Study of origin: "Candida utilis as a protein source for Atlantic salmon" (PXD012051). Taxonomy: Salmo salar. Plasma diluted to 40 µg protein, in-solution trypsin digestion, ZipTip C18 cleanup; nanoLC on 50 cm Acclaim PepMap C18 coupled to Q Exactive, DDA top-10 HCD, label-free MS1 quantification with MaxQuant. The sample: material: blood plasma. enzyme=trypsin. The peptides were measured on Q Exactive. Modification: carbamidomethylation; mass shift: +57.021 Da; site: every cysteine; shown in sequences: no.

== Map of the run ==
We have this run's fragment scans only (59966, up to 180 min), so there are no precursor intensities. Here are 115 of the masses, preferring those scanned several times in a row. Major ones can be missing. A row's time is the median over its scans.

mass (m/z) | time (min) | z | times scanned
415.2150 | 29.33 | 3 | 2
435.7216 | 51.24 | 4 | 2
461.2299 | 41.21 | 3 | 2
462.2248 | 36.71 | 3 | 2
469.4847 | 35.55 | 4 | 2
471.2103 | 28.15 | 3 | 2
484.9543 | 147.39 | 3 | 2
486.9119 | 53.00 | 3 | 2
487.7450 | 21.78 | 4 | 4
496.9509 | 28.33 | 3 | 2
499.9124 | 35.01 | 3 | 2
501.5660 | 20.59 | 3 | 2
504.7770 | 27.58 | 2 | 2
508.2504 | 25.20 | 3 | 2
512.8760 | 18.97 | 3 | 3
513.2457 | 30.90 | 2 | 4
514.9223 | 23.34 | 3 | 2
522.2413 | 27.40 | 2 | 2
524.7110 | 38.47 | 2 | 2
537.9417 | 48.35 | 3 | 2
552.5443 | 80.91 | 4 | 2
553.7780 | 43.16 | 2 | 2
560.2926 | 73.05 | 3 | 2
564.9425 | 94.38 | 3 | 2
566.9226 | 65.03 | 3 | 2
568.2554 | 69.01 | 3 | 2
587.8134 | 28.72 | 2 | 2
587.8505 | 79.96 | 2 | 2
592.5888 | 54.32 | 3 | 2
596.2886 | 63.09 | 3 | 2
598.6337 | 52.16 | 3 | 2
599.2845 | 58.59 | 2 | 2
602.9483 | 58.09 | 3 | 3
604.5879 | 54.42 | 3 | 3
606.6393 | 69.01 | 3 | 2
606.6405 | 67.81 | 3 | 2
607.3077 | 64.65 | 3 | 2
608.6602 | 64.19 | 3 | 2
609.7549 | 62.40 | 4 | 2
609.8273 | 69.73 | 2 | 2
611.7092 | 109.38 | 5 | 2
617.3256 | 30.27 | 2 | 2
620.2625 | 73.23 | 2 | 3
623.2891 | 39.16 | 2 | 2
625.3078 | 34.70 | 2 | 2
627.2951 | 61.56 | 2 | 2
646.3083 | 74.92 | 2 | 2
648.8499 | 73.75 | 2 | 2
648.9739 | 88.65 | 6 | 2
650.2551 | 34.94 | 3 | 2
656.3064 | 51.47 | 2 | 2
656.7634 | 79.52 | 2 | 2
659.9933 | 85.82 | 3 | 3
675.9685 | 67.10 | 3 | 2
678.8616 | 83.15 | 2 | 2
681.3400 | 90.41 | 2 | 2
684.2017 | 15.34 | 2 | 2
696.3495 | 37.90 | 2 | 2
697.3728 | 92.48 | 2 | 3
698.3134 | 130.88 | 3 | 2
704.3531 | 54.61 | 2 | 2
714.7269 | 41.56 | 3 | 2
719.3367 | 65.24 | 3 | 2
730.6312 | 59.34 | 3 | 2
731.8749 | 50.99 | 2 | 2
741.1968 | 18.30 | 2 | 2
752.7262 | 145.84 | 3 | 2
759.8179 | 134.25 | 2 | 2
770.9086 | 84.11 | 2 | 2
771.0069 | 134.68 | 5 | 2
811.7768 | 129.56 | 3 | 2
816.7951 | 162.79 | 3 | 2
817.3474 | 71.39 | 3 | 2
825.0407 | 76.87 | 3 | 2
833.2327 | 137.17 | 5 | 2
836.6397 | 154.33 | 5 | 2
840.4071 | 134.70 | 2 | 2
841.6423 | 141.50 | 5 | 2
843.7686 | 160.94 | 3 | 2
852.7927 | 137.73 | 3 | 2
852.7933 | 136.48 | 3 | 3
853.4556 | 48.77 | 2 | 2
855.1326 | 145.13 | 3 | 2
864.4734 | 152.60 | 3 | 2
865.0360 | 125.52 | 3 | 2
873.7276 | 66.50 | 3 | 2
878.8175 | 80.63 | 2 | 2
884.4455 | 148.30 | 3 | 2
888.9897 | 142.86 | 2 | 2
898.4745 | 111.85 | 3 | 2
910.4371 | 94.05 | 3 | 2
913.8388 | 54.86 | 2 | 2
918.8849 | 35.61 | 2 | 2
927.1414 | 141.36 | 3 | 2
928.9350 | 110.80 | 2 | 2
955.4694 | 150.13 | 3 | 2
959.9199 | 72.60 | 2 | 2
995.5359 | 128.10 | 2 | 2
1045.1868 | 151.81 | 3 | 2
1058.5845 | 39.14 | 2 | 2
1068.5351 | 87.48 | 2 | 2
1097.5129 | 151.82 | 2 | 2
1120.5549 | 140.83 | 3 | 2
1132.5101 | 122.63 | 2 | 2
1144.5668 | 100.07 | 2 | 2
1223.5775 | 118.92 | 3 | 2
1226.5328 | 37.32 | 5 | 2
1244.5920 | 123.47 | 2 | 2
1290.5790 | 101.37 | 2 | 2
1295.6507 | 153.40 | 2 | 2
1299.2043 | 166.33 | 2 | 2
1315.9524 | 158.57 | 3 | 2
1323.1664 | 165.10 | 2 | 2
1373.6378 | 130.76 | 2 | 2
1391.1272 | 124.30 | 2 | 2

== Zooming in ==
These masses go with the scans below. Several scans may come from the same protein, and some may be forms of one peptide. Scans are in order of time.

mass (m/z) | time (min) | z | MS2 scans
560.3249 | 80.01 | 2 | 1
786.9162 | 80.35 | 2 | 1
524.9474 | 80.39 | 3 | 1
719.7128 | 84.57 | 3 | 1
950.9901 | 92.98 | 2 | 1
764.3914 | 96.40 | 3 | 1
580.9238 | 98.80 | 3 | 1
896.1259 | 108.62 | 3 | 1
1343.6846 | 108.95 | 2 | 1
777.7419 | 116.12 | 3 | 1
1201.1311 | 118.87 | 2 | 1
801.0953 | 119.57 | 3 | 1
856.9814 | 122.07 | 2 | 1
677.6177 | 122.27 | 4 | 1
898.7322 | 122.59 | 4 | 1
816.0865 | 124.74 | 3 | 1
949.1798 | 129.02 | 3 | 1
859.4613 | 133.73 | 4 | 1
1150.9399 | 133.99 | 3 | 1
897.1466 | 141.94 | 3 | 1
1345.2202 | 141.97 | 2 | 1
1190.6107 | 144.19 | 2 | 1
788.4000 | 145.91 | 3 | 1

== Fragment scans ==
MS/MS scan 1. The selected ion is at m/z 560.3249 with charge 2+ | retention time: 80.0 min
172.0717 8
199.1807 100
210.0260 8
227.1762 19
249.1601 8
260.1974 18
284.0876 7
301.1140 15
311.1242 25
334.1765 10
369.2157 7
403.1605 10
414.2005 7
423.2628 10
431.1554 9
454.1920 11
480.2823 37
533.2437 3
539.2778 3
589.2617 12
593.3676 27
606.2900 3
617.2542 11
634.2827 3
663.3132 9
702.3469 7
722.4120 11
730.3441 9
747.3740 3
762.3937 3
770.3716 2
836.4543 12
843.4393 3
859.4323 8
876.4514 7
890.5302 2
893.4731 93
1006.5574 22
Fragment assignments: 172.07 -> int GN | 199.18 -> a2 | 227.18 -> b2 | 260.20 -> y2 | 301.11 -> int GNE | 334.18 -> int LGY | 414.20 -> int LGNE | 423.26 -> y3 | 480.28 -> y4 | 593.37 -> y5 | 722.41 -> y6 | 836.45 -> y7 | 876.45 -> y8-NH3 | 893.47 -> y8 | 1006.56 -> y9
Possible peptides:
1. LLGNELGYLK	0.99

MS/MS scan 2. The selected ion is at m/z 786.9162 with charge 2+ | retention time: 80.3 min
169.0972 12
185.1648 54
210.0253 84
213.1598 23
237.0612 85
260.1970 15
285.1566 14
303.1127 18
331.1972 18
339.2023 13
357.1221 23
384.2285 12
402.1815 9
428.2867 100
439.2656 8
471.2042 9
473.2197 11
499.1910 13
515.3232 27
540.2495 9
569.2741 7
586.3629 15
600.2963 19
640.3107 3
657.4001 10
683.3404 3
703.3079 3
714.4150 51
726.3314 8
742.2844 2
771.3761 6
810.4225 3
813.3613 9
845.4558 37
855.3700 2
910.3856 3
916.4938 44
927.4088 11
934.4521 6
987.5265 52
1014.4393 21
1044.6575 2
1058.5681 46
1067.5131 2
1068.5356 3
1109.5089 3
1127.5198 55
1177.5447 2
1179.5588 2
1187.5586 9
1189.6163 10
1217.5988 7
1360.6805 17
Fragment assignments: 169.10 -> int PA | 185.16 -> a2 | 213.16 -> b2 | 260.20 -> y2 | 285.16 -> int IGN | 303.11 -> int GNM | 384.23 -> b4 | 428.29 -> y4 | 515.32 -> y5 | 569.27 -> b6-NH3 | 586.36 -> y6 | 640.31 -> b7-NH3 | 657.40 -> y7 | 714.42 -> y8 | 845.46 -> y9 | 916.49 -> y10 | 987.53 -> y11 | 1058.57 -> y12 | 1127.52 -> b13-H2O | 1189.62 -> y13 | 1360.68 -> y15
Possible peptides:
1. VIGNMAAAMGAASPALK	0.99

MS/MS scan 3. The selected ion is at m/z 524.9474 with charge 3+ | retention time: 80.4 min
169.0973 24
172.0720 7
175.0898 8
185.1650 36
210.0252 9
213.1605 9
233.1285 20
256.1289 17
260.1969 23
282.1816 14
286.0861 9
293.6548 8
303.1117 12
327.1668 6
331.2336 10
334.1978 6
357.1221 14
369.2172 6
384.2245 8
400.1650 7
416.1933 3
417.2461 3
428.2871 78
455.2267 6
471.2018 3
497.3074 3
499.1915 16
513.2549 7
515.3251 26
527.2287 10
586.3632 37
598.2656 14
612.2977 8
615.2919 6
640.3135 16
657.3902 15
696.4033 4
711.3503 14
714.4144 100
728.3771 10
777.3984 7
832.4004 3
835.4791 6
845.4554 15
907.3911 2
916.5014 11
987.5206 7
Same neutral mass as scan 2, in a different charge state and at about the same time. Recurring here: scan 2's y4, y5, y6, y7, y8, y9, y10 and y11.
Fragment assignments: 169.10 -> int PA | 172.07 -> int GN | 185.17 -> a2 | 213.16 -> b2 | 256.13 -> int ASP | 260.20 -> y2 | 282.18 -> int PAL | 303.11 -> int GNM | 327.17 -> int AASP | 331.23 -> y3 | 384.22 -> b4 | 416.19 -> int IGNM | 428.29 -> y4 | 497.31 -> y5-H2O | 515.33 -> y5 | 586.36 -> y6 | 640.31 -> b7-NH3 | 657.39 -> y7 | 696.40 -> y8-H2O | 711.35 -> b8-NH3 | 714.41 -> y8 | 728.38 -> b8 | 845.46 -> y9 | 916.50 -> y10 | 987.52 -> y11
Possible peptides:
1. VIGNMAAAMGAASPALK	0.99

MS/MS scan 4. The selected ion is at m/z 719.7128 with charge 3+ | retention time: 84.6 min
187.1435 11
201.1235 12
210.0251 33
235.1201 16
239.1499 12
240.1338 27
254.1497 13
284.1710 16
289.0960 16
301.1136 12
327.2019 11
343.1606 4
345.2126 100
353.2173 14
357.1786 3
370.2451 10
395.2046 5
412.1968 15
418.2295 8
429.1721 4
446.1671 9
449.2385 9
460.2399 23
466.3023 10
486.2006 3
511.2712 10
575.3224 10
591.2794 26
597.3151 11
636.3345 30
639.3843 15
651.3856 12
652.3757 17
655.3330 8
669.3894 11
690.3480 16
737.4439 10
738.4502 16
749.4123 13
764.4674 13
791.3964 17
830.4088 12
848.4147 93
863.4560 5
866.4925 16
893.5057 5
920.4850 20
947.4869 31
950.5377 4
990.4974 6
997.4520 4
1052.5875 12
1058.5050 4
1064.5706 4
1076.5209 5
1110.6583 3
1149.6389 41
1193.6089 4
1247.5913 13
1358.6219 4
Fragment assignments: 201.12 -> int TV | 239.15 -> b2-H2O | 240.13 -> b2-NH3 | 301.11 -> int GNE | 327.20 -> y3-H2O | 343.16 -> int NEV | 345.21 -> y3 | 353.22 -> b3-NH3 | 370.25 -> b3 | 429.17 -> int QGNE | 460.24 -> y4 | 466.30 -> b4-NH3 | 591.28 -> y5 | 597.32 -> b11-NH3^2 | 651.39 -> b6-H2O | 669.39 -> b6 | 690.35 -> y6 | 764.47 -> b7-H2O | 791.40 -> y7 | 830.41 -> y8-H2O | 848.41 -> y8 | 893.51 -> b8-NH3 | 947.49 -> y9 | 950.54 -> b9-NH3 | 1064.57 -> b10-NH3 | 1076.52 -> y10 | 1193.61 -> b11-NH3 | 1247.59 -> y12 | 1358.62 -> y13-NH3
Possible peptides:
1. QKILDALQGNEVGTVMDPTK	0.99

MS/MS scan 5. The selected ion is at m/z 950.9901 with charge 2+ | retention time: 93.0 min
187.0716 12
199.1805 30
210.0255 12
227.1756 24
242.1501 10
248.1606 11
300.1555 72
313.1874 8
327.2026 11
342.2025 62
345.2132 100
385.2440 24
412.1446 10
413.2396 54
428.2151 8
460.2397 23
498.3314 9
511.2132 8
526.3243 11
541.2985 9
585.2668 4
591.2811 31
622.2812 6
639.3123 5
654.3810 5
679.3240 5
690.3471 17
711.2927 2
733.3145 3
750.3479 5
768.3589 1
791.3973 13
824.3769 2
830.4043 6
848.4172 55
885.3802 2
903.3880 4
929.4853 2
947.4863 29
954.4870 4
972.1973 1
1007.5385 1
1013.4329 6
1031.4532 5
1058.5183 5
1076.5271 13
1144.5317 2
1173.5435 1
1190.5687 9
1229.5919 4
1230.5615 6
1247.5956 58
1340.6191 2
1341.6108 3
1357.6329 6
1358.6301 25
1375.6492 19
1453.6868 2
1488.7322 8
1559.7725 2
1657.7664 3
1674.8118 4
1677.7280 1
Compared with scan 4, this peptide measures about 256.15 Da lighter. Recurring here: scan 4's y4, y5, y6, y7, y8, y9, y10 and y12. Moved by the same mass: that scan's b6 to 413.24 (b4 here).
Fragment assignments: 187.07 -> int DA | 199.18 -> a2 | 227.18 -> b2 | 242.15 -> int LQ | 248.16 -> y2 | 300.16 -> int LDA | 313.19 -> int ALQ | 327.20 -> y3-H2O | 342.20 -> b3 | 345.21 -> y3 | 385.24 -> a4 | 413.24 -> b4 | 428.22 -> int DALQ | 460.24 -> y4 | 498.33 -> a5 | 526.32 -> b5 | 591.28 -> y5 | 654.38 -> b6 | 679.32 -> y13-H2O^2 | 690.35 -> y6 | 791.40 -> y7 | 830.40 -> y8-H2O | 848.42 -> y8 | 947.49 -> y9 | 954.49 -> b9 | 1058.52 -> y10-H2O | 1076.53 -> y10 | 1173.54 -> y11-NH3 | 1190.57 -> y11 | 1229.59 -> y12-H2O | 1230.56 -> y12-NH3 | 1247.60 -> y12 | 1357.63 -> y13-H2O | 1358.63 -> y13-NH3 | 1375.65 -> y13 | 1488.73 -> y14 | 1559.77 -> y15 | 1657.77 -> y16-NH3 | 1674.81 -> y16
Possible peptides:
1. ILDALQGNEVGTVMDPTK	0.99

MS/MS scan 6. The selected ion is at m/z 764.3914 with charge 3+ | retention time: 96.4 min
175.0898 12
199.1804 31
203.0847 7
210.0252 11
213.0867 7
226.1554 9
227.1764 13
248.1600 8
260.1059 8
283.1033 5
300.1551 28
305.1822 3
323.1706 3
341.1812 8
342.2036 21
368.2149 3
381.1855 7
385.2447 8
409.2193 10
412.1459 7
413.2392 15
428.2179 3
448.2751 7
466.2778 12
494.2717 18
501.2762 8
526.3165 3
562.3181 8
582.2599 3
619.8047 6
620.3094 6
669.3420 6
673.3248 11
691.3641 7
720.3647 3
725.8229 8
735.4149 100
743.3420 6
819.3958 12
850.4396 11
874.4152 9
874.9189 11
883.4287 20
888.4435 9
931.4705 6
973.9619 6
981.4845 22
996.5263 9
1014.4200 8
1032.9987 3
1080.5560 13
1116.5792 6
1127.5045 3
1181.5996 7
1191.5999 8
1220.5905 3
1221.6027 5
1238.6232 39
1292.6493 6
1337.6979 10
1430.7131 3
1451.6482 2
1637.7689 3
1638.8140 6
Relative to scan 5, the neutral mass is about 390.19 Da heavier. The peaks in common include that scan's b2, b3, b4 and b5. Shifted by that mass: that scan's y3 to 735.41 (y6 here), y4 to 850.44 (y7 here), y5 to 981.48 (y8 here), y6 to 1080.56 (y9 here), y7 to 1181.60 (y10 here).
Fragment assignments: 199.18 -> a2 | 213.09 -> int DP | 227.18 -> b2 | 300.16 -> int LDA | 342.20 -> b3 | 368.21 -> y6^2 | 385.24 -> a4 | 409.22 -> y3 | 413.24 -> b4 | 526.32 -> b5 | 619.80 -> y11^2 | 620.31 -> y11^2 isotope | 669.34 -> y12^2 | 735.41 -> y6 | 819.40 -> y15^2 | 850.44 -> y7 | 874.42 -> y16-H2O^2 | 874.92 -> y16-NH3^2 | 883.43 -> y16^2 | 931.47 -> y17-NH3^2 | 981.48 -> y8 | 1033.00 -> y19^2 | 1080.56 -> y9 | 1181.60 -> y10 | 1220.59 -> y11-H2O | 1221.60 -> y11-NH3 | 1238.62 -> y11 | 1337.70 -> y12 | 1637.77 -> y15
Possible peptides:
1. ILDALQGNEVGTVMDPTKFSR	0.99

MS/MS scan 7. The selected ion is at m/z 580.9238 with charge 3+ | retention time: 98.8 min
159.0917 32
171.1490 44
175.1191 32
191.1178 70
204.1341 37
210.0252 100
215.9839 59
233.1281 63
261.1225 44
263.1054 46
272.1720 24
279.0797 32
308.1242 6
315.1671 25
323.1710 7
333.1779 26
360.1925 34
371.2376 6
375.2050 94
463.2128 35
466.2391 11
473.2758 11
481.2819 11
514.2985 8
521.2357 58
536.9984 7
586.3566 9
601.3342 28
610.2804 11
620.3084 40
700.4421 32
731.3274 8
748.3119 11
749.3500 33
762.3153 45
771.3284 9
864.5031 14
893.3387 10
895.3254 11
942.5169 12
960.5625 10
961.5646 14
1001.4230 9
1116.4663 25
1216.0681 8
Fragment assignments: 191.12 -> a2 | 204.13 -> y2 | 261.12 -> y5^2 | 308.12 -> int GYS | 315.17 -> y3-H2O | 333.18 -> y3 | 521.24 -> y5 | 620.31 -> y6 | 731.33 -> y7-H2O | 749.35 -> y7 | 762.32 -> b7 | 893.34 -> b8 | 1116.47 -> y10
Possible peptides:
1. AFGYSVDMVEVGMEGK plus a sodium ion in place of a proton (+21.982 Da), site not determined	0.90

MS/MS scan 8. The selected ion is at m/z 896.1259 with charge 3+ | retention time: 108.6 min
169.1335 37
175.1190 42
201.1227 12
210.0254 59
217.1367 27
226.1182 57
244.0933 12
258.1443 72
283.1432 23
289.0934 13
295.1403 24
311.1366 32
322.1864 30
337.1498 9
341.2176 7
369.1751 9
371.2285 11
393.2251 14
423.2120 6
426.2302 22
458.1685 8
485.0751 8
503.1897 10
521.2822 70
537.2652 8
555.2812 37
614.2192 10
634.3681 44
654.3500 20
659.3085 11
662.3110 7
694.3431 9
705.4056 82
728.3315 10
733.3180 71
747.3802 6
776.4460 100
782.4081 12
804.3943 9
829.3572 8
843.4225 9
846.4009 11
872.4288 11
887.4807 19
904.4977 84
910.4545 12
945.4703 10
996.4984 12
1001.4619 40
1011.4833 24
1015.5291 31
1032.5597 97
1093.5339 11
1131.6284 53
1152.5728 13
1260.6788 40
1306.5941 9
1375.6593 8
Fragment assignments: 175.12 -> y1 | 201.12 -> int SL | 226.12 -> int PGA | 244.09 -> int NE | 258.14 -> b3 | 322.19 -> y2 | 341.22 -> int VIQ | 371.23 -> b4 | 393.23 -> y3 | 503.19 -> int CVNE | 521.28 -> y4 | 555.28 -> int PGASLE | 634.37 -> y5 | 705.41 -> y6 | 776.45 -> y7 | 872.43 -> b8 | 887.48 -> y8-NH3 | 904.50 -> y8 | 1001.46 -> b9 | 1015.53 -> y9-NH3 | 1032.56 -> y9 | 1131.63 -> y10 | 1260.68 -> y11
Possible peptides:
1. SAVIQCVNEPGASLEVQQAAIQAFR	0.99

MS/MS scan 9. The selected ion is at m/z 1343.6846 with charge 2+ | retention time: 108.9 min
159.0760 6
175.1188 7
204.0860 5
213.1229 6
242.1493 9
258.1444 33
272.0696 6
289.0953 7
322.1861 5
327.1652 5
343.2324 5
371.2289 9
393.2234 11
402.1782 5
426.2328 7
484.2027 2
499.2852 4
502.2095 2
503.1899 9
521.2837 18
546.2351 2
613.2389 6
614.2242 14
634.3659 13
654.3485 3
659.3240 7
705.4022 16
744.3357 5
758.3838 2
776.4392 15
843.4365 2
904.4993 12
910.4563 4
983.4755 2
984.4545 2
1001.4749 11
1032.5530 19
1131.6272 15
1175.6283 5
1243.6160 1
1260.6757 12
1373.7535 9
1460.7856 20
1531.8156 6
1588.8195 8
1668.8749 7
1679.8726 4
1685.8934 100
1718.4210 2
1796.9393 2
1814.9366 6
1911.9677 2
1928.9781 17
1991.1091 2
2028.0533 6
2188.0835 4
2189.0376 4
The same neutral mass as scan 8, in a different charge state and at about the same time. The peaks in common include that scan's y4, y5, y6, y7, y8, y9, y10 and y11.
Fragment assignments: 159.08 -> b2 | 175.12 -> y1 | 242.15 -> int IQ | 258.14 -> b3 | 289.10 -> int QC | 322.19 -> y2 | 343.23 -> a4 | 371.23 -> b4 | 393.22 -> y3 | 402.18 -> int IQC | 426.23 -> int PGASL | 499.29 -> b5 | 502.21 -> int QCVN | 503.19 -> int CVNE | 521.28 -> y4 | 634.37 -> y5 | 659.32 -> b6 | 705.40 -> y6 | 758.38 -> b7 | 776.44 -> y7 | 904.50 -> y8 | 984.45 -> b9-NH3 | 1001.47 -> b9 | 1032.55 -> y9 | 1131.63 -> y10 | 1260.68 -> y11 | 1373.75 -> y12 | 1460.79 -> y13 | 1531.82 -> y14 | 1668.87 -> y16-NH3 | 1685.89 -> y16 | 1796.94 -> y17-H2O | 1814.94 -> y17 | 1911.97 -> y18-NH3 | 1928.98 -> y18 | 2028.05 -> y19 | 2188.08 -> y20
Possible peptides:
1. SAVIQCVNEPGASLEVQQAAIQAFR	0.99

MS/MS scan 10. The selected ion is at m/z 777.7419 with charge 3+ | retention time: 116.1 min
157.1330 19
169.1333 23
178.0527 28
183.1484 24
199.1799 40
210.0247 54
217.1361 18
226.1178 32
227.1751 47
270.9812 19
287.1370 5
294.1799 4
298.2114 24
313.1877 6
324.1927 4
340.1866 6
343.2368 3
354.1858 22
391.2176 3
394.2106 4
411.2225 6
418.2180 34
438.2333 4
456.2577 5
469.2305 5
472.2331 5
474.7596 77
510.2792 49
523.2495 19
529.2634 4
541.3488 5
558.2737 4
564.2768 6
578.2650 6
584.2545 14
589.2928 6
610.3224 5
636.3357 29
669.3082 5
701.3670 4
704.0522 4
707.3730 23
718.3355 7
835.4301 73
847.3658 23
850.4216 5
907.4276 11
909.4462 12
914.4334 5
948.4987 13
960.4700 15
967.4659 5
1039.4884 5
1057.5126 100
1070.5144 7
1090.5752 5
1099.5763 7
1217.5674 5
Fragment assignments: 226.12 -> b2 | 313.19 -> int LAQ | 340.19 -> int PIE | 394.21 -> b4 | 411.22 -> int PAEL | 456.26 -> y4-H2O | 469.23 -> int PIEE | 523.25 -> b5 | 529.26 -> y9^2 | 584.25 -> int PIEED | 589.29 -> y5 | 610.32 -> int PAELAQ | 636.34 -> b6 | 707.37 -> b7 | 718.34 -> y6 | 835.43 -> b8 | 847.37 -> y7 | 948.50 -> b9 | 960.47 -> y8 | 1039.49 -> y9-H2O | 1057.51 -> y9 | 1090.58 -> b11
Possible peptides:
1. PQPAELAQLAAALPIEEDQQAK	0.99

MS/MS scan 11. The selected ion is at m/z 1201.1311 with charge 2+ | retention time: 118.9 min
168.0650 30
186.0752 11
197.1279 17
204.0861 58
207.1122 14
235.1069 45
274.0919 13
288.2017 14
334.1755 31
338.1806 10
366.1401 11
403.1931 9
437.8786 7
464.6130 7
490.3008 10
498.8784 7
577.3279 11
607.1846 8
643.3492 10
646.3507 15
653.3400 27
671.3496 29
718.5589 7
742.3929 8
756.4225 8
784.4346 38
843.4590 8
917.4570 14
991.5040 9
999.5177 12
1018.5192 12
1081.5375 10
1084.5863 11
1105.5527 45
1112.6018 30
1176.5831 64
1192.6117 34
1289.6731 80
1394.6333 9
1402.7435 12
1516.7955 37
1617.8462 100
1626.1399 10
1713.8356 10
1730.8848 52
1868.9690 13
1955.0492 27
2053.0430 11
Fragment assignments: 207.11 -> a2 | 235.11 -> b2 | 288.20 -> y2 | 334.18 -> b3 | 338.18 -> int ISH | 646.35 -> y5 | 653.34 -> b6-H2O | 671.35 -> b6 | 784.43 -> b7 | 917.46 -> y8 | 999.52 -> b9 | 1018.52 -> y9 | 1105.55 -> y10 | 1112.60 -> b10 | 1176.58 -> y11 | 1192.61 -> parent-NH3^2 | 1289.67 -> y12 | 1402.74 -> y13 | 1516.80 -> y14 | 1617.85 -> y15 | 1955.05 -> y18
Possible peptides:
1. SFVISHLTNILASTAAETQELR	0.90

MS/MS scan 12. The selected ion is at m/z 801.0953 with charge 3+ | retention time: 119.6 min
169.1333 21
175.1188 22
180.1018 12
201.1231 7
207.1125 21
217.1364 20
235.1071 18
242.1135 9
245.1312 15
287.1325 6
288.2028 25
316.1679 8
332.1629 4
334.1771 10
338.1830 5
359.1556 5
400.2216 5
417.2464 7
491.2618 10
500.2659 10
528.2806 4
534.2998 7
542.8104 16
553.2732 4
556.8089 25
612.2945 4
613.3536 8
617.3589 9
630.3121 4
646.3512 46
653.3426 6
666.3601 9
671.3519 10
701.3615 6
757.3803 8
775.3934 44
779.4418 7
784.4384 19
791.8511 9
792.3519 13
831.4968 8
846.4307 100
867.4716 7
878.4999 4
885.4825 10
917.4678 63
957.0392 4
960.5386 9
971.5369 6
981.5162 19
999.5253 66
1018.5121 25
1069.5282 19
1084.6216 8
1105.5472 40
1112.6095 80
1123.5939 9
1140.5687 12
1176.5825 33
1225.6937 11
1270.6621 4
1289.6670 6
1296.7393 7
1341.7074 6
The same neutral mass as scan 11, in a different charge state. Shared peaks include scan 11's b10, y2, y5, y8, y9, y10, y11 and y12.
Fragment assignments: 175.12 -> y1 | 201.12 -> int IS | 207.11 -> a2 | 235.11 -> b2 | 288.20 -> y2 | 316.17 -> b3-H2O | 334.18 -> b3 | 338.18 -> int ISH | 359.16 -> int ETQ | 400.22 -> y3-NH3 | 417.25 -> y3 | 491.26 -> b9-H2O^2 | 500.27 -> b9^2 | 528.28 -> y4-NH3 | 553.27 -> y10^2 | 556.81 -> b10^2 | 613.35 -> b11^2 | 646.35 -> y5 | 653.34 -> b6-H2O | 671.35 -> b6 | 757.38 -> y6-H2O | 775.39 -> y6 | 784.44 -> b7 | 846.43 -> y7 | 867.47 -> b8-H2O | 885.48 -> b8 | 917.47 -> y8 | 971.54 -> a9 | 981.52 -> b9-H2O | 999.53 -> b9 | 1018.51 -> y9 | 1084.62 -> a10 | 1105.55 -> y10 | 1112.61 -> b10 | 1176.58 -> y11 | 1225.69 -> b11 | 1289.67 -> y12 | 1296.74 -> b12
Possible peptides:
1. SFVISHLTNILASTAAETQELR	0.99

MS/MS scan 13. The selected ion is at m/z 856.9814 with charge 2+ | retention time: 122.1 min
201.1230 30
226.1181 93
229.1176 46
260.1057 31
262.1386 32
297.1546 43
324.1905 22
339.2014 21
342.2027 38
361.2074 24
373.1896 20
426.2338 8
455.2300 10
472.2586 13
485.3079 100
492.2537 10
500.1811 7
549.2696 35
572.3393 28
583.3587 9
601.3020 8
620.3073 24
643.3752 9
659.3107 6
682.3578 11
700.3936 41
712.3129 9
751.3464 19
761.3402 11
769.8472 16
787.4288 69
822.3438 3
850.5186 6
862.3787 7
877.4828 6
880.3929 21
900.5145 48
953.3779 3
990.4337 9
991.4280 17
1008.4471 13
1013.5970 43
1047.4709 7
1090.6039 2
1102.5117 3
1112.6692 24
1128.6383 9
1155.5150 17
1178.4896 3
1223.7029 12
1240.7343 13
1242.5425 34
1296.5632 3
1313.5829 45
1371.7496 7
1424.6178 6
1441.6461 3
Fragment assignments: 201.12 -> a2 | 229.12 -> b2 | 260.11 -> int MQ | 324.19 -> b3-H2O | 339.20 -> int PLQ | 342.20 -> b3 | 373.19 -> int LMQ | 426.23 -> int SPLQ | 455.23 -> b4-H2O | 472.26 -> int VLMQ | 485.31 -> y4 | 572.34 -> y5 | 601.30 -> b5 | 643.38 -> y6 | 682.36 -> b6-H2O | 700.39 -> y7 | 787.43 -> y8 | 900.51 -> y9 | 1013.60 -> y10 | 1112.67 -> y11 | 1223.70 -> y12-NH3 | 1240.73 -> y12 | 1371.75 -> y13
Possible peptides:
1. EVLMQVILSGASPLQK	0.50
2. EVLMQVLLSGASPLQK	0.50
These differ only by I and L, which have the same mass.

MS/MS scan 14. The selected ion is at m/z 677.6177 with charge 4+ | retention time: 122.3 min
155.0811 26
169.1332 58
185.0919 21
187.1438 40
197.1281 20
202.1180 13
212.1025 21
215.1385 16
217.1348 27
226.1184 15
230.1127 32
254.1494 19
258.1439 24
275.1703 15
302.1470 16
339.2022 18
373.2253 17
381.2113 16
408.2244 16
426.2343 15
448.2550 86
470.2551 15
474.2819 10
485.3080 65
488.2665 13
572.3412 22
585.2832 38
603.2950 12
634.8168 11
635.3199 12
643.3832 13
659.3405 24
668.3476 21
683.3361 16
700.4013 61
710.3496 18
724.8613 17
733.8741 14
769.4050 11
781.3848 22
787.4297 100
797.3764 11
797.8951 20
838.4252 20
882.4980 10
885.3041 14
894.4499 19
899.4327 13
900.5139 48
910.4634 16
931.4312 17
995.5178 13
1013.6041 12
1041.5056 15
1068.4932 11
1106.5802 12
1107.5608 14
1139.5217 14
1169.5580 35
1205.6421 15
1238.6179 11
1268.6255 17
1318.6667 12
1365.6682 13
Fragment assignments: 169.13 -> int PV-CO | 185.09 -> int SP | 197.13 -> int PV | 202.12 -> a2 | 212.10 -> b2-H2O | 230.11 -> b2 | 258.14 -> y2-NH3 | 275.17 -> y2 | 339.20 -> int PLQ | 408.22 -> b4-H2O | 426.23 -> b4 | 485.31 -> y4 | 572.34 -> y5 | 603.30 -> b11-NH3^2 | 643.38 -> y6 | 659.34 -> b12-H2O^2 | 668.35 -> b12^2 | 700.40 -> y7 | 724.86 -> b13-H2O^2 | 733.87 -> b13^2 | 769.41 -> y8-H2O | 781.38 -> b7 | 787.43 -> y8 | 797.90 -> b14^2 | 838.43 -> b15-H2O^2 | 882.50 -> y9-H2O | 900.51 -> y9 | 995.52 -> b18-NH3^2 | 1013.60 -> y10 | 1318.67 -> b12-NH3
Possible peptides:
1. QTPVPEEGREVLMQVILSGASPLQK with an M+1 precursor	0.50
2. QTPVPEEGREVLMQVLLSGASPLQK with an M+1 precursor	0.50
These differ only by I and L, which have the same mass.

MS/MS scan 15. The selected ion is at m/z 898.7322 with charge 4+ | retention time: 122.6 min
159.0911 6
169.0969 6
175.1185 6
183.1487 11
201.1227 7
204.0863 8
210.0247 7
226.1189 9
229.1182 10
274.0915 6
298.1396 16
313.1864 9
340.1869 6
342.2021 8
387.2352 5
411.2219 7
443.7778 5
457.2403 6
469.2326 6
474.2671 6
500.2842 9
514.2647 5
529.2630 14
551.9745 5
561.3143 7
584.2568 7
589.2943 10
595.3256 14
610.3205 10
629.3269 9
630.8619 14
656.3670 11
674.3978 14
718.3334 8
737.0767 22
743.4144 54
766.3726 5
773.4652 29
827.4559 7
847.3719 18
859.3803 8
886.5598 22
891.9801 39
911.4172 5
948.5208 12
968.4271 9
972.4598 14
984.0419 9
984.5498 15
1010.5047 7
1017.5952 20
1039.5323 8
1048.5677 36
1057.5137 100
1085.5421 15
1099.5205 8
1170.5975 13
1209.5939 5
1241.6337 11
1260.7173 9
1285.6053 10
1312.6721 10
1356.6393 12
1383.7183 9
Compared with scan 10, this peptide measures about 1260.70 Da heavier. The peaks in common include scan 10's y5, y6, y7, y9 and y9^2.
Fragment assignments: 169.10 -> int PA | 201.12 -> y2-NH3 | 226.12 -> int PQ | 298.14 -> int PAE | 340.19 -> int PIE | 387.24 -> b7^2 | 411.22 -> int PAEL | 443.78 -> b8^2 | 457.24 -> y4-NH3 | 474.27 -> y4 | 529.26 -> y9^2 | 551.97 -> b15^3 | 561.31 -> b5 | 584.26 -> int PIEED | 589.29 -> y5 | 630.86 -> b11^2 | 656.37 -> b18^3 | 674.40 -> b6 | 718.33 -> y6 | 737.08 -> b20^3 | 743.41 -> b13^2 | 773.47 -> b7 | 827.46 -> b15^2 | 847.37 -> y7 | 886.56 -> b8 | 891.98 -> b16^2 | 948.52 -> b17^2 | 984.04 -> b18^2 | 984.55 -> b18^2 isotope | 1017.60 -> b9 | 1048.57 -> b19^2 | 1057.51 -> y9 | 1170.60 -> y10 | 1241.63 -> y11 | 1260.72 -> b11 | 1312.67 -> y12 | 1383.72 -> y13
Possible peptides:
1. RVAAYLVLMKDPQPAELAQ[+0.9840]LAAALPIEEDQQAK	0.85

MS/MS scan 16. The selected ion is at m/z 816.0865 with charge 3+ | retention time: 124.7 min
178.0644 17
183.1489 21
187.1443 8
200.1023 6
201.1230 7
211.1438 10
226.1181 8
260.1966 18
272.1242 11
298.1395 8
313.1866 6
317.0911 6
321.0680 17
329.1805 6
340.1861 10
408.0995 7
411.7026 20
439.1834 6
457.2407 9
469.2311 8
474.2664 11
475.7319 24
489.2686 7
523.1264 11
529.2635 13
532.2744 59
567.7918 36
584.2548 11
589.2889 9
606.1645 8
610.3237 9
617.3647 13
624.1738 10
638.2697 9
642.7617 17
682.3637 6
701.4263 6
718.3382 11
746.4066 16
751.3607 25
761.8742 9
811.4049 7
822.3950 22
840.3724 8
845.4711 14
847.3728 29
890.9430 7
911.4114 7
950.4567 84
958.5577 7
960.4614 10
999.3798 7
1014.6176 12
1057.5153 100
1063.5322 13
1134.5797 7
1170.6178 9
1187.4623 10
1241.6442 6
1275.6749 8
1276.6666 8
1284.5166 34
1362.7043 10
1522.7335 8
Relative to scan 10, the neutral mass is about 115.03 Da heavier. Recurring here: scan 10's y5, y6, y7, y8, y9 and y9^2. Shifted by that mass: that scan's b5 to 638.27 (b6 here), b6 to 751.36 (b7 here), b7 to 822.40 (b8 here), b8 to 950.46 (b9 here), b9 to 1063.53 (b10 here).
Fragment assignments: 183.15 -> int LP-CO | 200.10 -> int AQ | 201.12 -> y2-NH3 | 211.14 -> int LP | 226.12 -> int PQ | 298.14 -> int PAE | 313.19 -> int LAQ | 329.18 -> y3-NH3 | 340.19 -> int PIE | 457.24 -> y4-NH3 | 469.23 -> int PIEE | 474.27 -> y4 | 529.26 -> y9^2 | 584.25 -> int PIEED | 589.29 -> y5 | 638.27 -> b6 | 718.34 -> y6 | 751.36 -> b7 | 822.40 -> b8 | 847.37 -> y7 | 950.46 -> b9 | 960.46 -> y8 | 1057.52 -> y9 | 1063.53 -> b10 | 1134.58 -> b11 | 1170.62 -> y10 | 1241.64 -> y11 | 1276.67 -> b13
Possible peptides:
1. DPQPAELAQLAAALPIEEDQQAK	0.98

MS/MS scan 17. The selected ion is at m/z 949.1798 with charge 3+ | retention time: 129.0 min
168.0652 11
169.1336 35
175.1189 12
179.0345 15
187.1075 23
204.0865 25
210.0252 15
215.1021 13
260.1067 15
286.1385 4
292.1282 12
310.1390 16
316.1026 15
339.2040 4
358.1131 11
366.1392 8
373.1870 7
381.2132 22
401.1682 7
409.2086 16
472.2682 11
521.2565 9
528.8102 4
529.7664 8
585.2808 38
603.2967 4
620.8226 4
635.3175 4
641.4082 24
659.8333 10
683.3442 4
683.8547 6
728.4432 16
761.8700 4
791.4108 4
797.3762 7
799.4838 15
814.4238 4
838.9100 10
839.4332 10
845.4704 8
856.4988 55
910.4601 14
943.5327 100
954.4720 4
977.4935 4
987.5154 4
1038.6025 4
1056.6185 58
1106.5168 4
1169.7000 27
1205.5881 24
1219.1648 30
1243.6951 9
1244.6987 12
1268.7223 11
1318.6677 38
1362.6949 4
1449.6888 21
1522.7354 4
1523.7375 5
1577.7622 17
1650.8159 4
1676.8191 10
Fragment assignments: 175.12 -> y1 | 260.11 -> int MQ | 292.13 -> b3-H2O | 310.14 -> b3 | 339.20 -> int PLQ | 381.21 -> a4 | 409.21 -> b4 | 472.27 -> y9^2 | 528.81 -> y10^2 | 603.30 -> b11^2 | 641.41 -> y5 | 659.83 -> b12^2 | 728.44 -> y6 | 799.48 -> y7 | 838.91 -> b15^2 | 856.50 -> y8 | 943.53 -> y9 | 1038.60 -> y10-H2O | 1056.62 -> y10 | 1106.52 -> b10 | 1169.70 -> y11 | 1205.59 -> b11 | 1219.16 -> y22^2 | 1318.67 -> b12 | 1449.69 -> b13 | 1577.76 -> b14 | 1676.82 -> b15
Possible peptides:
1. [-17.0265]-QTPVPEEGREVLMQVILSGASPLQKR	0.50
2. [-17.0265]-QTPVPEEGREVLMQVLLSGASPLQKR	0.50
These differ only by I and L, which have the same mass.

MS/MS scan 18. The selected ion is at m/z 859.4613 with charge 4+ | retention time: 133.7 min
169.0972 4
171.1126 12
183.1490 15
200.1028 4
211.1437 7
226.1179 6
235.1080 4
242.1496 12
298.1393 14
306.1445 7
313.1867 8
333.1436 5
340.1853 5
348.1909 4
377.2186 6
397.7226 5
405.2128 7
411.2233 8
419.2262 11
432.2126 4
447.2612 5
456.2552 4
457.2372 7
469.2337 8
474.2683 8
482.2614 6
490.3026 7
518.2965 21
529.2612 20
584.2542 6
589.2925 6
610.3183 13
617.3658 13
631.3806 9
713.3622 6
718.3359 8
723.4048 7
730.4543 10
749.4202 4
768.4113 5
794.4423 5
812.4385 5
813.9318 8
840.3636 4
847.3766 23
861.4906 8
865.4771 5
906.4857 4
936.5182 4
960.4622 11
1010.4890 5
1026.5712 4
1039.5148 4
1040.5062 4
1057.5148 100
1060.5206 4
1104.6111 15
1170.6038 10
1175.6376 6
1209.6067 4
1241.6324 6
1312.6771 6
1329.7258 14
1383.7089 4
Relative to scan 16, this peptide measures about 988.58 Da heavier. Shared peaks include that scan's y5, y6, y7, y8, y9, y9^2, y10 and y11.
Fragment assignments: 169.10 -> int PA | 171.11 -> b2 | 183.15 -> int LP-CO | 200.10 -> int AQ | 211.14 -> int LP | 226.12 -> int PQ | 235.11 -> int AY | 242.15 -> b3 | 298.14 -> int PAE | 306.14 -> int AAY | 313.19 -> int LAQ | 340.19 -> int PIE | 348.19 -> int AYL | 377.22 -> a4 | 405.21 -> b4 | 411.22 -> int PAEL | 419.23 -> int AAYL | 447.26 -> int AYLV | 456.26 -> y4-H2O | 457.24 -> y4-NH3 | 474.27 -> y4 | 482.26 -> int PAELA | 490.30 -> a5 | 518.30 -> b5 | 529.26 -> y9^2 | 584.25 -> int PIEED | 589.29 -> y5 | 610.32 -> int PAELAQ | 617.37 -> b6 | 718.34 -> y6 | 730.45 -> b7 | 813.93 -> b15^2 | 847.38 -> y7 | 861.49 -> b8 | 960.46 -> y8 | 1026.57 -> b19^2 | 1057.51 -> y9 | 1104.61 -> b10 | 1170.60 -> y10 | 1241.63 -> y11 | 1312.68 -> y12 | 1329.73 -> b12 | 1383.71 -> y13
Possible peptides:
1. VAAYLVLMKDPQPAELAQLAAALPIEEDQQAK	0.99

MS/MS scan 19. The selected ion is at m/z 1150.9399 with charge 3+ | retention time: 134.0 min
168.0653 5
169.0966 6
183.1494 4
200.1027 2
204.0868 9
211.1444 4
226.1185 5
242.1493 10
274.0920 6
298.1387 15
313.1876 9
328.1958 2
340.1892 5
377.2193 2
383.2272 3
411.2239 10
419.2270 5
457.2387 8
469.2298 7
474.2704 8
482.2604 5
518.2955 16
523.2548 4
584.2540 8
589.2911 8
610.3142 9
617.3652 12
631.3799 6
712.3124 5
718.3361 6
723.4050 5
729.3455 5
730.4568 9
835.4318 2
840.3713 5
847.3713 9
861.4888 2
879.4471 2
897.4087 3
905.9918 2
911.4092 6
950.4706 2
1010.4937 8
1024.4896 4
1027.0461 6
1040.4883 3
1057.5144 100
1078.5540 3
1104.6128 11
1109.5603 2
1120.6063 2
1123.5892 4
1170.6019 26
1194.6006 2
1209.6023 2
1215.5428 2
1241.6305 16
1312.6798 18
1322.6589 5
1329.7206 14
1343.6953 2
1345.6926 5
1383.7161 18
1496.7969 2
Relative to scan 18, this peptide measures about 15.98 Da heavier. The peaks in common include scan 18's y5, y6, y7, y9, y10, y11, y12 and y13. Shifted by that mass: that scan's b10 to 1120.61, b12 to 1345.69.
Fragment assignments: 169.10 -> int PA | 183.15 -> int LP-CO | 200.10 -> int AQ | 211.14 -> int LP | 226.12 -> int PQ | 242.15 -> b3 | 298.14 -> int PAE | 313.19 -> int LAQ | 328.20 -> y3-H2O | 340.19 -> int PIE | 411.22 -> int PAEL | 419.23 -> int AAYL | 457.24 -> y4-NH3 | 469.23 -> int PIEE | 474.27 -> y4 | 482.26 -> int PAELA | 518.30 -> b5 | 584.25 -> int PIEED | 589.29 -> y5 | 617.37 -> b6 | 712.31 -> int PIEEDQ | 718.34 -> y6 | 730.46 -> b7 | 847.37 -> y7 | 1040.49 -> y9-NH3 | 1057.51 -> y9 | 1120.61 -> b10 | 1170.60 -> y10 | 1241.63 -> y11 | 1312.68 -> y12 | 1345.69 -> b12 | 1383.72 -> y13 | 1496.80 -> y14
Possible peptides:
1. VAAYLVLM[+15.9949]KDPQPAELAQLAAALPIEEDQQAK	0.65
2. VAAYLVLMKDPQP[+15.9949]AELAQLAAALPIEEDQQAK	0.30
Same sequence; the site is what is uncertain.

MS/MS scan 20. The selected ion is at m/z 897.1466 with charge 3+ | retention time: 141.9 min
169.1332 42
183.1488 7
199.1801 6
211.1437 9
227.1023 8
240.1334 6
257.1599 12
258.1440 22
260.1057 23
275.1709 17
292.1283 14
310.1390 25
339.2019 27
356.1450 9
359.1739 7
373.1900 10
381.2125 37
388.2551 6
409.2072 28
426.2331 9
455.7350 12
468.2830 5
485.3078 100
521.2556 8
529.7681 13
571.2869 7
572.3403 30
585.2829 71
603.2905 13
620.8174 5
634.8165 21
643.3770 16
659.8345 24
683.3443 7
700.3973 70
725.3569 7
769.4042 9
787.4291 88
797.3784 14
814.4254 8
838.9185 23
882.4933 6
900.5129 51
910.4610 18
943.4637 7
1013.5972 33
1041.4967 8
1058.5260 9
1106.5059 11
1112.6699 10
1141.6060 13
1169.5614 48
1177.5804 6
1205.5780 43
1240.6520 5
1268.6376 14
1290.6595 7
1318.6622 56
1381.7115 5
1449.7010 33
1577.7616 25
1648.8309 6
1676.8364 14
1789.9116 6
Fragment assignments: 183.15 -> int PL-CO | 211.14 -> int PL | 227.10 -> int PE | 257.16 -> y2-H2O | 258.14 -> y2-NH3 | 260.11 -> int MQ | 275.17 -> y2 | 292.13 -> b3-H2O | 310.14 -> b3 | 339.20 -> int PLQ | 356.15 -> int PEE | 359.17 -> int MQV | 373.19 -> int LMQ | 381.21 -> a4 | 388.26 -> y3 | 409.21 -> b4 | 426.23 -> int SPLQ | 468.28 -> y4-NH3 | 485.31 -> y4 | 572.34 -> y5 | 603.29 -> b11^2 | 643.38 -> y6 | 659.83 -> b12^2 | 700.40 -> y7 | 725.36 -> b13^2 | 787.43 -> y8 | 838.92 -> b15^2 | 900.51 -> y9 | 1013.60 -> y10 | 1106.51 -> b10 | 1112.67 -> y11 | 1177.58 -> a11 | 1205.58 -> b11 | 1290.66 -> a12 | 1318.66 -> b12 | 1449.70 -> b13 | 1577.76 -> b14 | 1648.83 -> a15 | 1676.84 -> b15 | 1789.91 -> b16
Possible peptides:
1. [-17.0265]-QTPVPEEGREVLMQVILSGASPLQK	0.50
2. [-17.0265]-QTPVPEEGREVLMQVLLSGASPLQK	0.50
These differ only by I and L, which have the same mass.

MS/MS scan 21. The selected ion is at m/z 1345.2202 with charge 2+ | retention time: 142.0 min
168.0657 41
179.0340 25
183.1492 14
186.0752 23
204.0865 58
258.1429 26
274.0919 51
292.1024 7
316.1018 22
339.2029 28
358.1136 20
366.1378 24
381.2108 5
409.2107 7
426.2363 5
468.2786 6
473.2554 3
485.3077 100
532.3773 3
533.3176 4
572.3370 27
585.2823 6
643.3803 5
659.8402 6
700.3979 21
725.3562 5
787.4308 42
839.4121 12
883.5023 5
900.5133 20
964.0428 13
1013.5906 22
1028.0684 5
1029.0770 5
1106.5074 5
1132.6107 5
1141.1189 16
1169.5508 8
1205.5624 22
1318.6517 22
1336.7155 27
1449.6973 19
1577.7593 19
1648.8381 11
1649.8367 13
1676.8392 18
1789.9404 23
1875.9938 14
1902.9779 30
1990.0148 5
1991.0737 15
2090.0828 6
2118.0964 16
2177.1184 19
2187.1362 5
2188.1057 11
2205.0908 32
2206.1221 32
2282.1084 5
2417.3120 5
Fragment assignments: 258.14 -> y2-NH3 | 339.20 -> int PLQ | 381.21 -> a4 | 409.21 -> b4 | 426.24 -> int SPLQ | 468.28 -> y4-NH3 | 485.31 -> y4 | 572.34 -> y5 | 643.38 -> y6 | 659.84 -> b12^2 | 700.40 -> y7 | 725.36 -> b13^2 | 787.43 -> y8 | 883.50 -> y9-NH3 | 900.51 -> y9 | 1013.59 -> y10 | 1028.07 -> y19^2 | 1106.51 -> b10 | 1132.61 -> y21-NH3^2 | 1141.12 -> y21^2 | 1205.56 -> b11 | 1318.65 -> b12 | 1336.72 -> parent-NH3^2 | 1449.70 -> b13 | 1577.76 -> b14 | 1648.84 -> a15 | 1649.84 -> a15 isotope | 1676.84 -> b15 | 1789.94 -> b16 | 1902.98 -> b17 | 1990.01 -> b18 | 2090.08 -> a20 | 2118.10 -> b20 | 2177.12 -> a21 | 2187.14 -> b21-H2O | 2188.11 -> b21-NH3 | 2205.09 -> b21
Possible peptides:
1. [-17.0265]-QTPVPEEGREVLMQVILSGASPLQK	0.50
2. [-17.0265]-QTPVPEEGREVLMQVLLSGASPLQK	0.50
These differ only by I and L, which have the same mass.

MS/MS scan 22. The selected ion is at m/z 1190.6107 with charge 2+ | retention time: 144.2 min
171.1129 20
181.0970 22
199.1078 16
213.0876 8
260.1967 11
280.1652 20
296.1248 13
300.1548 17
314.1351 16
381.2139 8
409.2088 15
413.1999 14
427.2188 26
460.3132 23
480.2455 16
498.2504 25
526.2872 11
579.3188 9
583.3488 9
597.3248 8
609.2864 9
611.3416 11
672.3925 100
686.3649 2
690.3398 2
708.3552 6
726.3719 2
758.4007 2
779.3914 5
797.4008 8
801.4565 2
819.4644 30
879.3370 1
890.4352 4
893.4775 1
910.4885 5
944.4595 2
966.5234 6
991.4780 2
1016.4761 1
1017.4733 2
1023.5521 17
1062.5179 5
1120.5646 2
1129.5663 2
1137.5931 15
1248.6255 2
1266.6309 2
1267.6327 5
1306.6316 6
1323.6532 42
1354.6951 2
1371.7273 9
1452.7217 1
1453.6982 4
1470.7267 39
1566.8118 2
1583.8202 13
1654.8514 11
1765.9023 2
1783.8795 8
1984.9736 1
Fragment assignments: 171.11 -> b2 | 181.10 -> int PT-H2O | 199.11 -> int PT | 213.09 -> int PD | 260.20 -> y2 | 296.12 -> int PDT-H2O | 300.15 -> b3 | 314.14 -> int PDT | 413.20 -> int PDTV | 427.22 -> int EPTV | 460.31 -> y4 | 480.25 -> b5-H2O | 498.25 -> b5 | 526.29 -> int PDTVL | 579.32 -> b6-H2O | 597.32 -> b6 | 611.34 -> int PTVEAL | 672.39 -> y6 | 708.36 -> b7-H2O | 726.37 -> b7 | 779.39 -> b8-H2O | 797.40 -> b8 | 801.46 -> y7-H2O | 819.46 -> y7 | 910.49 -> b9 | 966.52 -> y8 | 1023.55 -> y9 | 1120.56 -> y10-NH3 | 1137.59 -> y10 | 1248.63 -> y11-H2O | 1266.63 -> y11 | 1306.63 -> y12-NH3 | 1323.65 -> y12 | 1452.72 -> y13-H2O | 1453.70 -> y13-NH3 | 1470.73 -> y13 | 1583.82 -> y14 | 1654.85 -> y15 | 1765.90 -> y16-H2O | 1783.88 -> y16
Possible peptides:
1. GLEPTVEALFGENGFFPDTVLK	0.99

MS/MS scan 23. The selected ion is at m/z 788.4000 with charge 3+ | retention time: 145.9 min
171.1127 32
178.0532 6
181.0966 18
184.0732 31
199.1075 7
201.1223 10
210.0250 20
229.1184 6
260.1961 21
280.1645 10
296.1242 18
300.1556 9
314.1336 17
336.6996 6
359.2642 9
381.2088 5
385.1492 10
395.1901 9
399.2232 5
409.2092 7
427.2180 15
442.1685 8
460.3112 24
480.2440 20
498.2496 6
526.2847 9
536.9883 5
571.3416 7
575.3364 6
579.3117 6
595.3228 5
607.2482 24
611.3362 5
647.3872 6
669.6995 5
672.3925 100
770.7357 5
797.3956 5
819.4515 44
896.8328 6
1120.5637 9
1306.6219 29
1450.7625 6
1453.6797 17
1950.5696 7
Relative to scan 22, the neutral mass is about 17.03 Da lighter. Shared peaks include scan 22's b2, b3, b5, b8, y2, y4, y6 and y7. Shifted by that mass: scan 22's y10 to 1120.56, y12 to 1306.62, y13 to 1453.68.
Fragment assignments: 171.11 -> b2 | 181.10 -> int PT-H2O | 199.11 -> int PT | 201.12 -> int TV | 229.12 -> int VE | 260.20 -> y2 | 296.12 -> int PDT-H2O | 300.16 -> b3 | 314.13 -> int PDT | 336.70 -> y6^2 | 359.26 -> y3 | 427.22 -> int EPTV | 460.31 -> y4 | 480.24 -> b5-H2O | 498.25 -> b5 | 526.28 -> int PDTVL | 575.34 -> y5 | 579.31 -> b6-H2O | 611.34 -> int PTVEAL | 672.39 -> y6 | 797.40 -> b8 | 819.45 -> y7 | 1120.56 -> y10 | 1306.62 -> y12 | 1453.68 -> y13
Possible peptides:
1. GLEPTVEALFGEN[-17.0265]GFFPDTVLK	0.70

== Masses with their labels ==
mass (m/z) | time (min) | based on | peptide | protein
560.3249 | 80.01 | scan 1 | LLGNELGYLK | apobb.1
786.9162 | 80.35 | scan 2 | VIGNMAAAMGAASPALK | apobb.1
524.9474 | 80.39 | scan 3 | VIGNMAAAMGAASPALK | apobb.1
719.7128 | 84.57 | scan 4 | QKILDALQGNEVGTVMDPTK | apobb.1
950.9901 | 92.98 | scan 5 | ILDALQGNEVGTVMDPTK | apobb.1
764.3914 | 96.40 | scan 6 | ILDALQGNEVGTVMDPTKFSR | apobb.1
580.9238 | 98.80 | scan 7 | AFGYSVDMVEVGMEGK + a sodium ion in place of a proton (+21.982 Da) (site open) | apobb.1
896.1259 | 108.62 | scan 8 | SAVIQCVNEPGASLEVQQAAIQAFR | apobb.1
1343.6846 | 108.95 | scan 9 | SAVIQCVNEPGASLEVQQAAIQAFR | apobb.1
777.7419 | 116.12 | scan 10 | PQPAELAQLAAALPIEEDQQAK | apobb.1
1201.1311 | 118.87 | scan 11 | SFVISHLTNILASTAAETQELR | apobb.1
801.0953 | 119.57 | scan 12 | SFVISHLTNILASTAAETQELR | apobb.1
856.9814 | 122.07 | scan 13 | EVLMQVILSGASPLQK (I or L uncertain) | apobb.1
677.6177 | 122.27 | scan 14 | QTPVPEEGREVLMQVILSGASPLQK with an M+1 precursor (I or L uncertain) | apobb.1
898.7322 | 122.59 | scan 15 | RVAAYLVLMKDPQPAELAQ[+0.9840]LAAALPIEEDQQAK | apobb.1
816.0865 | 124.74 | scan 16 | DPQPAELAQLAAALPIEEDQQAK | apobb.1
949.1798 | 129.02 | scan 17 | [-17.0265]-QTPVPEEGREVLMQVILSGASPLQKR (I or L uncertain) | apobb.1
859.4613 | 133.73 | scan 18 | VAAYLVLMKDPQPAELAQLAAALPIEEDQQAK | apobb.1
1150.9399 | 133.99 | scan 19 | VAAYLVLM[+15.9949]KDPQPAELAQLAAALPIEEDQQAK (site uncertain) | apobb.1
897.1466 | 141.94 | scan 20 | [-17.0265]-QTPVPEEGREVLMQVILSGASPLQK (I or L uncertain) | apobb.1
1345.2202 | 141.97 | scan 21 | [-17.0265]-QTPVPEEGREVLMQVILSGASPLQK (I or L uncertain) | apobb.1
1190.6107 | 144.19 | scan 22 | GLEPTVEALFGENGFFPDTVLK | apobb.1
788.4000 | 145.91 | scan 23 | GLEPTVEALFGEN[-17.0265]GFFPDTVLK (uncertain) | apobb.1, if the peptide is right

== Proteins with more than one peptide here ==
- Scans 1, 2, 3, 4, 5, 6, 7, 8, 9, 10, 11, 12, 13, 14, 15, 16, 17, 18, 19, 20, 21 and 22: 16 peptides of Apolipoprotein B-100 isoform X1 (apobb.1, A0A1S3M8X5). These scans cover residues 476-620, 651-688 and 754-763 of its 3630 residues. Scan 23 may belong here too.